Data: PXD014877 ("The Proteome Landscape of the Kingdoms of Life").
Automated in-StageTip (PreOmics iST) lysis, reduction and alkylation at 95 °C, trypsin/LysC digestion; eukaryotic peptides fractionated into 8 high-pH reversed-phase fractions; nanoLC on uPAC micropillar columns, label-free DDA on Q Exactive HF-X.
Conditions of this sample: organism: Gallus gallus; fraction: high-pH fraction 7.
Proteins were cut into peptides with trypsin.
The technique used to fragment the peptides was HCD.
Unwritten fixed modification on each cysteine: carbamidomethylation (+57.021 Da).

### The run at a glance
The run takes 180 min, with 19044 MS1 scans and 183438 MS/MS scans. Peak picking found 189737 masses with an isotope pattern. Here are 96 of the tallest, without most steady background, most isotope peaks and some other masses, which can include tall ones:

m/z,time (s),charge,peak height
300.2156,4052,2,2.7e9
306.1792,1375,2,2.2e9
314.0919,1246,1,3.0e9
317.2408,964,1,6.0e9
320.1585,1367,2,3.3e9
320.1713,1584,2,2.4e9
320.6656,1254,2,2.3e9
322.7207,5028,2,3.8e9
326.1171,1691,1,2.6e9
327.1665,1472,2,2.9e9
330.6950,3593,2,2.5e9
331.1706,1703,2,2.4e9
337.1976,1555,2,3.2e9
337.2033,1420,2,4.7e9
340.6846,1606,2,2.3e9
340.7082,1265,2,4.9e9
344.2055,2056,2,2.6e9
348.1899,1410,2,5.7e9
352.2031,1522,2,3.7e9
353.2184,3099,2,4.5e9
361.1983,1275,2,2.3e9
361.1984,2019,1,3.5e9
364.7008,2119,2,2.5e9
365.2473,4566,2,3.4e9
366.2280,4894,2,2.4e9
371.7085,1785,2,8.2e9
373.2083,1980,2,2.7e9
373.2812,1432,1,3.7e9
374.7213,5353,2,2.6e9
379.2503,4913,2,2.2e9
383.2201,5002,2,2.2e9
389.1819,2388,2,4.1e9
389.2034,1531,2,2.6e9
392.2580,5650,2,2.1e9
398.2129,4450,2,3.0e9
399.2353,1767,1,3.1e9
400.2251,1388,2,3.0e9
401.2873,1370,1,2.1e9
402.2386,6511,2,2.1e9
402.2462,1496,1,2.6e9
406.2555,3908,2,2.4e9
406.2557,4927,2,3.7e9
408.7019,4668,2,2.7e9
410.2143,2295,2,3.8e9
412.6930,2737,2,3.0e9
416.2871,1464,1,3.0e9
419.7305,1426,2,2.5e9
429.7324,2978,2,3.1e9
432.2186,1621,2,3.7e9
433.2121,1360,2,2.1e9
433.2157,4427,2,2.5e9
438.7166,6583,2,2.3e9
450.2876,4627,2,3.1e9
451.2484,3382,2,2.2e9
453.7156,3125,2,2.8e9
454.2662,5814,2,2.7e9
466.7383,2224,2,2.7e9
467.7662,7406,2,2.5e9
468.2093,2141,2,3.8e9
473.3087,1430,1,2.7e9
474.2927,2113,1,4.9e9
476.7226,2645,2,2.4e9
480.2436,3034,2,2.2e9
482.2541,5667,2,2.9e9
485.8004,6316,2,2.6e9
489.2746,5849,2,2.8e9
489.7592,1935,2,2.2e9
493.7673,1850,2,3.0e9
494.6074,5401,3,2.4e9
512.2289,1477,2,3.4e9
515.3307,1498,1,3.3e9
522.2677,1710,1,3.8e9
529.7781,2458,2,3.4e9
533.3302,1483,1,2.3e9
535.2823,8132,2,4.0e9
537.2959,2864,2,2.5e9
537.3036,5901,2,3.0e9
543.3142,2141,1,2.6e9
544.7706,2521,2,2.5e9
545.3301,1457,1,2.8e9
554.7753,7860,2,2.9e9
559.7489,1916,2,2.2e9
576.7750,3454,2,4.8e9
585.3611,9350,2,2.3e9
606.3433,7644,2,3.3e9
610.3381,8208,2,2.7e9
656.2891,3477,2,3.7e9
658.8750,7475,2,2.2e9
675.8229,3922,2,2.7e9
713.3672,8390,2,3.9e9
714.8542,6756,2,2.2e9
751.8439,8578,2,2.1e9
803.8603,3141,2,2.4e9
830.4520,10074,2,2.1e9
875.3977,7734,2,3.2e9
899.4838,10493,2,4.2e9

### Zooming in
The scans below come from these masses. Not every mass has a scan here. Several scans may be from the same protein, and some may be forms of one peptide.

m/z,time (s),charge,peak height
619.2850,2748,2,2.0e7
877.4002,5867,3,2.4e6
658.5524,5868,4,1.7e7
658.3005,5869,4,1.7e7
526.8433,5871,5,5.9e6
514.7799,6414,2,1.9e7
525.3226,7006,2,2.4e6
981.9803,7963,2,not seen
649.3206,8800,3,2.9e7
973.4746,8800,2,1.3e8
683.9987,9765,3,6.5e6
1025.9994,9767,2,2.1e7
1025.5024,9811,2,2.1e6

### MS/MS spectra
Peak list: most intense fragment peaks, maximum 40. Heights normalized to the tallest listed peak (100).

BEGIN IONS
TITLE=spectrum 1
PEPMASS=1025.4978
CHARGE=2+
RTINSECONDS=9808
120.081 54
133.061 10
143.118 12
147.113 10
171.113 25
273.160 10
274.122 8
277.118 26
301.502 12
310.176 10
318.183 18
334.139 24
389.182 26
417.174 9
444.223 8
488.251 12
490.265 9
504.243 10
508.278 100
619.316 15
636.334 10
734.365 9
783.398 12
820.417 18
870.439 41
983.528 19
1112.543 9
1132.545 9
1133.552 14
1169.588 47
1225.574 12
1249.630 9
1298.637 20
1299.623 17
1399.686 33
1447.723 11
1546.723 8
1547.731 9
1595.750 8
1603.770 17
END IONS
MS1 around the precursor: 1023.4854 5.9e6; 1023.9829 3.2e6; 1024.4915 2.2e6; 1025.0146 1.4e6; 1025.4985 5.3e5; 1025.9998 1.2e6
Interpreted peaks: 147.113 (y(1) +K), 310.176 (y(2) +Y), 508.278 (y(4) +PT), 636.334 (y(5) +Q), 783.398 (y(6) +F), 870.439 (y(7) +S), 983.528 (y(8) +I), 1112.543 (y(9) +E), 1169.588 (y(10) +G), 1298.637 (y(11) +E), 1399.686 (y(12) +T), 1546.723 (y(13) +F), 1603.770 (y(14) +G), 171.113 (b(2) +AV), 318.183 (b(3) +F), 504.243 (b(5) +EG), 490.265 (y(4)-H2O), 619.316 (y(5)-NH3), 734.365 (b(7)-H2O), 143.118 (a(2)), 277.118 (internal FE), 334.139 (internal FEG), 120.081 (imm F), 1547.731 (y(13) isotope)
Peptide call: AVFEGFTEGEISFQPTYK
Confidence: high, 99%
Also possible: -
Protein: phosphoinositide 5-phosphatase (INPP5B, A0A8V0YD39)

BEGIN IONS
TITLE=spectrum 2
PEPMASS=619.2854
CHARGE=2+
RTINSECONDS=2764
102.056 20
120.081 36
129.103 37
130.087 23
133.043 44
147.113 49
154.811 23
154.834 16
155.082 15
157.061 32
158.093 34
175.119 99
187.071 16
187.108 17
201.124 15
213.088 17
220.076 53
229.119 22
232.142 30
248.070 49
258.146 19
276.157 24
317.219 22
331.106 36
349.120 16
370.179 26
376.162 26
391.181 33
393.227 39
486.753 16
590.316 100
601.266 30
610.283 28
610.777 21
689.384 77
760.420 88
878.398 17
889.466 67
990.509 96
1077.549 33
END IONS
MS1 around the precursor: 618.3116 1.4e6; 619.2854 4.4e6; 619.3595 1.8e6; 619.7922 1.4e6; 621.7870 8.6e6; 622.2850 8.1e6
Interpreted peaks: 147.113 (y(1) +K), 317.219 (y(3) +GI), 590.316 (y(6) +GSE), 689.384 (y(7) +V), 760.420 (y(8) +A), 889.466 (y(9) +E), 990.509 (y(10) +T), 1077.549 (y(11) +S), 248.070 (b(2) +CS), 349.120 (b(3) +T), 129.103 (y(1)-H2O), 130.087 (y(1)-NH3), 486.753 (y(10)-H2O^2), 331.106 (b(3)-H2O), 133.043 (a(1)), 220.076 (a(2)), 610.283 (parent-H2O^2), 610.777 (parent-NH3^2), 187.071 (internal EG), 102.056 (imm E)
Peptide call: CSTEAVGSEGIK
Confidence: fairly high, 90%
Also possible: -
Protein: phosphoinositide 5-phosphatase (INPP5B, A0A8V0YD39)

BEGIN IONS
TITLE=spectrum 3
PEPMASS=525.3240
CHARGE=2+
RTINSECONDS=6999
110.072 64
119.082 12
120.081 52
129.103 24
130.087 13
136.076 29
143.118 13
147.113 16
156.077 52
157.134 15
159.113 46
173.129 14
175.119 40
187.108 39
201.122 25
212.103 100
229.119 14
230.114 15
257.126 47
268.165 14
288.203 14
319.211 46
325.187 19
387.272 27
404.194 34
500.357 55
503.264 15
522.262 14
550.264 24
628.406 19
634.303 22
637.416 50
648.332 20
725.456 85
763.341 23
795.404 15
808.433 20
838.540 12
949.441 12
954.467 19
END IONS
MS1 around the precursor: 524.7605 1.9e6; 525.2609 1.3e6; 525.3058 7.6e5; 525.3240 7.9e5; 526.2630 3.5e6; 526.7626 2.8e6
Interpreted peaks: 147.113 (y(1) +K), 628.406 (y(6)), 725.456 (y(7) +P), 838.540 (y(8) +L), 212.103 (b(2) +PN), 325.187 (b(3) +L), 129.103 (y(1)-H2O), 130.087 (y(1)-NH3), 187.108 (y(2)-NH3)
Peptide call: PNLPPLTIGK
Confidence: medium, 70%
Also possible: anything else (very low, 30%)
Protein: phosphoinositide 5-phosphatase (INPP5B, A0A8V0YD39), if the peptide is right

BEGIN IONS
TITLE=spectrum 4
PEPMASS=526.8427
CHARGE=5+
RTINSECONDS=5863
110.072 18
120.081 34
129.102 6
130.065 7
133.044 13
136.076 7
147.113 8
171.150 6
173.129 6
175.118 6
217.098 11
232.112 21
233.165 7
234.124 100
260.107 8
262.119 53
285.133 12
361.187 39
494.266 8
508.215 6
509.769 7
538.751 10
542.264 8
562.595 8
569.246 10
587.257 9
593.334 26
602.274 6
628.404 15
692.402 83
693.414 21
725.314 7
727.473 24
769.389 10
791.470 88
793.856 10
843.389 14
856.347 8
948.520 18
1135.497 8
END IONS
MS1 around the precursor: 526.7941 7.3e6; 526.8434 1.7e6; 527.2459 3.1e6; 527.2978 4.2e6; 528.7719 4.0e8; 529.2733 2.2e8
Interpreted peaks: 175.118 (y(1) +R), 725.314 (y(5)), 856.347 (y(6) +M), 1135.497 (y(9) +AAH), 793.856 (y(13)^2), 843.389 (y(14)^2 +V), 562.595 (y(14)^3), 285.133 (b(2) +FH), 587.257 (b(5) +NTS), 569.246 (b(5)-H2O), 110.072 (imm H), 120.081 (imm F), 133.044 (imm C(cam)), 136.076 (imm Y)
Peptide call: FHNTSVCVVNSHLAAHMEEYER
Confidence: fairly high, 90%
Also possible: -
Protein: phosphoinositide 5-phosphatase (INPP5B, A0A8V0YD39)
Likely interfering peptide: NFVVVM[Oxidation]VTK/2 at m/z 526.79, with 147.113 (y(1)), 262.119 (b(2)), 361.187 (b(3)), 494.266 (y(4)), 593.334 (y(5)), 692.402 (y(6)), 791.470 (y(7))

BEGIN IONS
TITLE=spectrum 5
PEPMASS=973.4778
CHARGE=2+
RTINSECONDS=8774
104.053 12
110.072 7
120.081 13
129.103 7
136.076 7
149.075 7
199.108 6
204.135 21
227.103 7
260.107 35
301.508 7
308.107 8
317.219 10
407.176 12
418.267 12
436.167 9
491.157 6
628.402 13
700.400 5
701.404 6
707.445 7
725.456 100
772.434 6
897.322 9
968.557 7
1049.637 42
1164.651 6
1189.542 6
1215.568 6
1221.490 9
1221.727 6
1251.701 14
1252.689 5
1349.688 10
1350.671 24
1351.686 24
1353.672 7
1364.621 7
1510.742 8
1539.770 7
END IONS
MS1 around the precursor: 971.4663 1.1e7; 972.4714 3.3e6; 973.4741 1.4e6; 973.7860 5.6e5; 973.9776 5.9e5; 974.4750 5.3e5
Interpreted peaks: 204.135 (y(2) +GK), 317.219 (y(3) +I), 418.267 (y(4) +T), 628.402 (y(6) +PL), 725.456 (y(7) +P), 1049.637 (y(10) +PNL), 1164.651 (y(11) +D), 1251.701 (y(12) +S), 1539.770 (y(14) +CQ), 260.107 (b(2) +MQ), 407.176 (b(3) +F), 897.322 (b(7)), 1221.490 (b(10) +PNL), 129.103 (y(1)-H2O), 707.445 (y(7)-H2O), 308.107 (internal FC), 436.167 (internal QFC), 491.157 (internal CQSD), 104.053 (imm M), 120.081 (imm F)
Peptide call: MQFCQSDPNLPPLTIGK
Confidence: high, 99%
Also possible: -
Protein: phosphoinositide 5-phosphatase (INPP5B, A0A8V0YD39)

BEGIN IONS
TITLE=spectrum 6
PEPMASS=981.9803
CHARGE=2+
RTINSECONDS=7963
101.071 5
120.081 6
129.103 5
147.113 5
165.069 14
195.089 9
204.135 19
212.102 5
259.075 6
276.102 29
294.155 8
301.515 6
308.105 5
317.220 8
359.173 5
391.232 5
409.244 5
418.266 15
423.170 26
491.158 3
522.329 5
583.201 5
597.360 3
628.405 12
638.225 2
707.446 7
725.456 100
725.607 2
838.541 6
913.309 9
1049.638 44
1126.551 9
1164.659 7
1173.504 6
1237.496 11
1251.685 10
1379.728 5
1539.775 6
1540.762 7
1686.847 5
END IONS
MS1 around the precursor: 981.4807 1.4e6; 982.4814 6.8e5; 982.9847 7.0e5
Interpreted peaks: 147.113 (y(1) +K), 204.135 (y(2) +G), 317.220 (y(3) +I), 418.266 (y(4) +T), 628.405 (y(6) +PL), 725.456 (y(7) +P), 838.541 (y(8) +L), 1049.638 (y(10) +PN), 1164.659 (y(11) +D), 1251.685 (y(12) +S), 1539.775 (y(14) +CQ), 1686.847 (y(15) +F), 276.102 (b(2) +M[Oxidation]Q), 423.170 (b(3) +F), 583.201 (b(4) +C), 913.309 (b(7) +QSD), 1237.496 (b(10) +PNL), 129.103 (y(1)-H2O), 707.446 (y(7)-H2O), 212.102 (b(2)-CH4SO), 259.075 (b(2)-NH3), 359.173 (b(3)-CH4SO), 1173.504 (b(10)-CH4SO), 308.105 (internal FC), 409.244 (internal PPLT), 491.158 (internal CQSD), 522.329 (internal PPLTI), 101.071 (imm Q), 120.081 (imm F)
Peptide call: M[Oxidation]QFCQSDPNLPPLTIGK selected as M+1
Confidence: high, 99%
Also possible: -
Protein: phosphoinositide 5-phosphatase (INPP5B, A0A8V0YD39)

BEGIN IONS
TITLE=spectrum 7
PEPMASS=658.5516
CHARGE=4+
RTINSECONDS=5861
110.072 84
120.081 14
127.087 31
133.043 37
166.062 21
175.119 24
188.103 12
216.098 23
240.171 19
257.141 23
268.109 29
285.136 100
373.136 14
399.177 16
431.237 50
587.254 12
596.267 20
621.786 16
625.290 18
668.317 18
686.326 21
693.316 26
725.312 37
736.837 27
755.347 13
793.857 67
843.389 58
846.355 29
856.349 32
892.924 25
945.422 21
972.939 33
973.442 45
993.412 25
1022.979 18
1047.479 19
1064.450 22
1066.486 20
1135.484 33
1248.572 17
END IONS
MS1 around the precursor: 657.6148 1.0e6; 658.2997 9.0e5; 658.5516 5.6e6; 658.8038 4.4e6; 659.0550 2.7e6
Interpreted peaks: 175.119 (y(1) +R), 596.267 (y(4) +EYE), 725.312 (y(5) +E), 856.349 (y(6) +M), 993.412 (y(7) +H), 1064.450 (y(8) +A), 1135.484 (y(9) +A), 1248.572 (y(10) +L), 693.316 (y(11)^2 +H), 736.837 (y(12)^2 +S), 793.857 (y(13)^2 +N), 843.389 (y(14)^2 +V), 892.924 (y(15)^2 +V), 972.939 (y(16)^2 +C), 285.136 (b(2) +FH), 399.177 (b(3) +N), 587.254 (b(5) +TS), 686.326 (b(6) +V), 846.355 (b(7) +C), 945.422 (b(8) +V), 668.317 (b(6)-H2O), 257.141 (a(2)), 188.103 (internal NT-CO), 216.098 (internal NT), 110.072 (imm H), 120.081 (imm F), 133.043 (imm C(cam)), 973.442 (y(16)^2 isotope)
Peptide call: FHNTSVCVVNSHLAAHMEEYER selected as M+1
Confidence: high, 99%
Also possible: -
Protein: phosphoinositide 5-phosphatase (INPP5B, A0A8V0YD39)

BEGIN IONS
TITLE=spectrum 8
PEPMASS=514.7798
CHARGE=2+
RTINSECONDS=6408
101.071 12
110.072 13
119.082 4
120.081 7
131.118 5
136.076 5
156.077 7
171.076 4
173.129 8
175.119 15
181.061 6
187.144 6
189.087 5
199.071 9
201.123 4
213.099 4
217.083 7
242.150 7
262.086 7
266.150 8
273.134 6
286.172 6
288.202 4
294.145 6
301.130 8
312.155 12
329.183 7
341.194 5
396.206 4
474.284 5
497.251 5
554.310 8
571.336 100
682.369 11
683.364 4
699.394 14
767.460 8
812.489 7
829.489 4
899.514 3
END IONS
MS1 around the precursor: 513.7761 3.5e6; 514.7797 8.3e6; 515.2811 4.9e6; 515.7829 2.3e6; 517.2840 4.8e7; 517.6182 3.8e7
Interpreted peaks: 175.119 (y(1) +R), 288.202 (y(2) +L), 474.284 (y(3) +W), 571.336 (y(4) +P), 286.172 (y(4)^2), 699.394 (y(5) +Q), 899.514 (y(7) +SL), 217.083 (b(2) +ES), 554.310 (y(4)-NH3), 682.369 (y(5)-NH3), 199.071 (b(2)-H2O), 312.155 (b(3)-H2O), 189.087 (a(2)), 173.129 (internal SL-CO), 201.123 (internal SL), 242.150 (internal LQ), 329.183 (internal SLQ), 101.071 (imm Q)
Peptide call: ESLQPWLR
Confidence: high, 99%
Also possible: -
Protein: phosphoinositide 5-phosphatase (INPP5B, A0A8V0YD39)

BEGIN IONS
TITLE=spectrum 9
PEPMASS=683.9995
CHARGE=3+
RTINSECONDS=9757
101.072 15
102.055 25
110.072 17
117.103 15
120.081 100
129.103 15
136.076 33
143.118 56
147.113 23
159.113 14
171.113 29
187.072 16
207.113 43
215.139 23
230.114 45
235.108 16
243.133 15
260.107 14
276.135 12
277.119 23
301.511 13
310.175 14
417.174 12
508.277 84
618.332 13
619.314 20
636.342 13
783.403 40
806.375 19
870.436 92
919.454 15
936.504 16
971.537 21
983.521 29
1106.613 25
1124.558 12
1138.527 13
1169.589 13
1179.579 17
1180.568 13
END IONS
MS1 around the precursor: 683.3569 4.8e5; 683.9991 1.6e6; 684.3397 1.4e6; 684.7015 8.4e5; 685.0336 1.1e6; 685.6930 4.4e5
The same neutral mass as scan 1, at another charge. The peaks in common include scan 1's y(1), y(2), y(4), y(5), y(6), y(7), y(8) and y(10).
Interpreted peaks: 147.113 (y(1) +K), 310.175 (y(2) +Y), 508.277 (y(4) +PT), 636.342 (y(5) +Q), 783.403 (y(6) +F), 870.436 (y(7) +S), 983.521 (y(8) +I), 1169.589 (y(10) +GE), 171.113 (b(2) +AV), 129.103 (y(1)-H2O), 619.314 (y(5)-NH3), 143.118 (a(2)), 187.072 (internal EG), 207.113 (internal SF-CO), 215.139 (internal EI-CO), 235.108 (internal SF), 243.133 (internal EI), 276.135 (internal FQ), 277.119 (internal FE), 101.072 (imm Q), 102.055 (imm E), 120.081 (imm F), 136.076 (imm Y)
Peptide call: AVFEGFTEGEISFQPTYK
Confidence: high, 99%
Also possible: -
Protein: phosphoinositide 5-phosphatase (INPP5B, A0A8V0YD39)

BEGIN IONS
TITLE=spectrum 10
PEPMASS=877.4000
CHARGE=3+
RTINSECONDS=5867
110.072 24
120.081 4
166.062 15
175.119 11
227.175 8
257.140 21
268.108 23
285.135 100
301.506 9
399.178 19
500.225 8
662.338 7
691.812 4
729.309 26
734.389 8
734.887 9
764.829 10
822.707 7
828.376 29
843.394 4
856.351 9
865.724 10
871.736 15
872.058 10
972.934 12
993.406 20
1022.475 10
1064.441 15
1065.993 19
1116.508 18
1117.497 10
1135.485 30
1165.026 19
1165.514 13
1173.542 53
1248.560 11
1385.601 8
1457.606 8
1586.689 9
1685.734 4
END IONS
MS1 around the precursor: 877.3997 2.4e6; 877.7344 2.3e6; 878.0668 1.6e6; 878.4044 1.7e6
The same neutral mass as scan 4, in a different charge state and at about the same time. Recurring here: that scan's b(2), y(1), y(6), y(9) and y(14)^2.
Interpreted peaks: 175.119 (y(1) +R), 856.351 (y(6)), 993.406 (y(7) +H), 1064.441 (y(8) +A), 1135.485 (y(9) +A), 1248.560 (y(10) +L), 1385.601 (y(11) +H), 1586.689 (y(13) +NS), 843.394 (y(14)^2 +V), 972.934 (y(16)^2 +CV), 1022.475 (y(17)^2 +V), 1065.993 (y(18)^2 +S), 1116.508 (y(19)^2 +T), 1173.542 (y(20)^2 +N), 828.376 (y(21)^3 +H), 285.135 (b(2) +FH), 399.178 (b(3) +N), 500.225 (b(4) +T), 691.812 (b(12)^2), 1165.026 (y(20)-NH3^2), 257.140 (a(2)), 871.736 (parent-NH3^3), 110.072 (imm H), 120.081 (imm F)
Peptide call: FHNTSVCVVNSHLAAHMEEYER
Confidence: high, 99%
Also possible: -
Protein: phosphoinositide 5-phosphatase (INPP5B, A0A8V0YD39)

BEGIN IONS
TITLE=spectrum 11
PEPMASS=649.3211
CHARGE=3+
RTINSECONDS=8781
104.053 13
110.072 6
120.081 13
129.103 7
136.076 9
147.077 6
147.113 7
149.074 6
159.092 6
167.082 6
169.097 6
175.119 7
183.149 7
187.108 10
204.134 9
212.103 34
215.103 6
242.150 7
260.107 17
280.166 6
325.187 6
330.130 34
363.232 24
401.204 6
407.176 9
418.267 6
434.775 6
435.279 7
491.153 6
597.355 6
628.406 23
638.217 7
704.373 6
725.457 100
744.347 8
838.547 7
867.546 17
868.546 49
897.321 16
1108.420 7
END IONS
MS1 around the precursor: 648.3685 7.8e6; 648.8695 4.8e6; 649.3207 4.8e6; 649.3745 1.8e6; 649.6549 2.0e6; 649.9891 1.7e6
The same neutral mass as scan 5, at another charge and at about the same time. Shared peaks include that scan's b(2), b(3), b(7), y(2), y(4), y(6) and y(7).
Interpreted peaks: 147.113 (y(1) +K), 204.134 (y(2) +G), 418.267 (y(4) +TI), 628.406 (y(6) +PL), 725.457 (y(7) +P), 363.232 (y(7)^2), 838.547 (y(8) +L), 260.107 (b(2) +MQ), 407.176 (b(3) +F), 897.321 (b(7)), 1108.420 (b(9) +PN), 129.103 (y(1)-H2O), 187.108 (y(2)-NH3), 212.103 (internal PN), 325.187 (internal PNL), 491.153 (internal CQSD), 104.053 (imm M), 120.081 (imm F)
Peptide call: MQFCQSDPNLPPLTIGK
Confidence: high, 99%
Also possible: -
Protein: phosphoinositide 5-phosphatase (INPP5B, A0A8V0YD39)

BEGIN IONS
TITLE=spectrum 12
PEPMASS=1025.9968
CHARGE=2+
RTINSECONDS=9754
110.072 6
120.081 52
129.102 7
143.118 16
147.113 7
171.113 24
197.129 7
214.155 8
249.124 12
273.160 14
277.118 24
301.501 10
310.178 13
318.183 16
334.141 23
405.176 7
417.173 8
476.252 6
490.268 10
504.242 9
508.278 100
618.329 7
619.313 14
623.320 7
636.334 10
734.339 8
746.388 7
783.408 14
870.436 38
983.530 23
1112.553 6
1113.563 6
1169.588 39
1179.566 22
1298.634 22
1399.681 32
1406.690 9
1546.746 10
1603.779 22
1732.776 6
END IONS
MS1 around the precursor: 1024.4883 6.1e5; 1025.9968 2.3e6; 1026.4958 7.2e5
Interpreted peaks: 147.113 (y(1) +K), 310.178 (y(2) +Y), 508.278 (y(4) +PT), 636.334 (y(5) +Q), 783.408 (y(6) +F), 870.436 (y(7) +S), 983.530 (y(8) +I), 1112.553 (y(9) +E), 1169.588 (y(10) +G), 1298.634 (y(11) +E), 1399.681 (y(12) +T), 1546.746 (y(13) +F), 1603.779 (y(14) +G), 1732.776 (y(15) +E), 171.113 (b(2) +AV), 318.183 (b(3) +F), 504.242 (b(5) +EG), 129.102 (y(1)-H2O), 490.268 (y(4)-H2O), 618.329 (y(5)-H2O), 619.313 (y(5)-NH3), 734.339 (b(7)-H2O), 143.118 (a(2)), 476.252 (a(5)), 249.124 (internal FT), 277.118 (internal FE), 334.141 (internal FEG), 120.081 (imm F), 1113.563 (y(9) isotope)
Peptide call: AVFEGFTEGEISFQPTYK selected as M+1
Confidence: high, 99%
Also possible: -
Protein: phosphoinositide 5-phosphatase (INPP5B, A0A8V0YD39)

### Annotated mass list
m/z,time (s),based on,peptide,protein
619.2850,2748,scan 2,CSTEAVGSEGIK,INPP5B
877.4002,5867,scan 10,FHNTSVCVVNSHLAAHMEEYER,INPP5B
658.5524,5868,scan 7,FHNTSVCVVNSHLAAHMEEYER selected as M+1,INPP5B
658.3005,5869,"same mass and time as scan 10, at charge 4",FHNTSVCVVNSHLAAHMEEYER,INPP5B
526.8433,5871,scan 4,FHNTSVCVVNSHLAAHMEEYER,INPP5B
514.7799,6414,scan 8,ESLQPWLR,INPP5B
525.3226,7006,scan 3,PNLPPLTIGK (uncertain),"INPP5B, if the peptide is right"
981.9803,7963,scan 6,M[Oxidation]QFCQSDPNLPPLTIGK selected as M+1,INPP5B
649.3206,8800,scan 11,MQFCQSDPNLPPLTIGK,INPP5B
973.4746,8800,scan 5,MQFCQSDPNLPPLTIGK,INPP5B
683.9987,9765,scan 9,AVFEGFTEGEISFQPTYK,INPP5B
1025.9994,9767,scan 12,AVFEGFTEGEISFQPTYK selected as M+1,INPP5B
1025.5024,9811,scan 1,AVFEGFTEGEISFQPTYK,INPP5B

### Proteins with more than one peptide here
- Scans 1, 2, 4, 5, 6, 7, 8, 9, 10, 11 and 12: 5 peptides of phosphoinositide 5-phosphatase (INPP5B, A0A8V0YD39). These scans cover residues 320-331, 426-433, 534-555, 567-583 and 631-648 of its 1061 residues. Scan 3 may belong here too.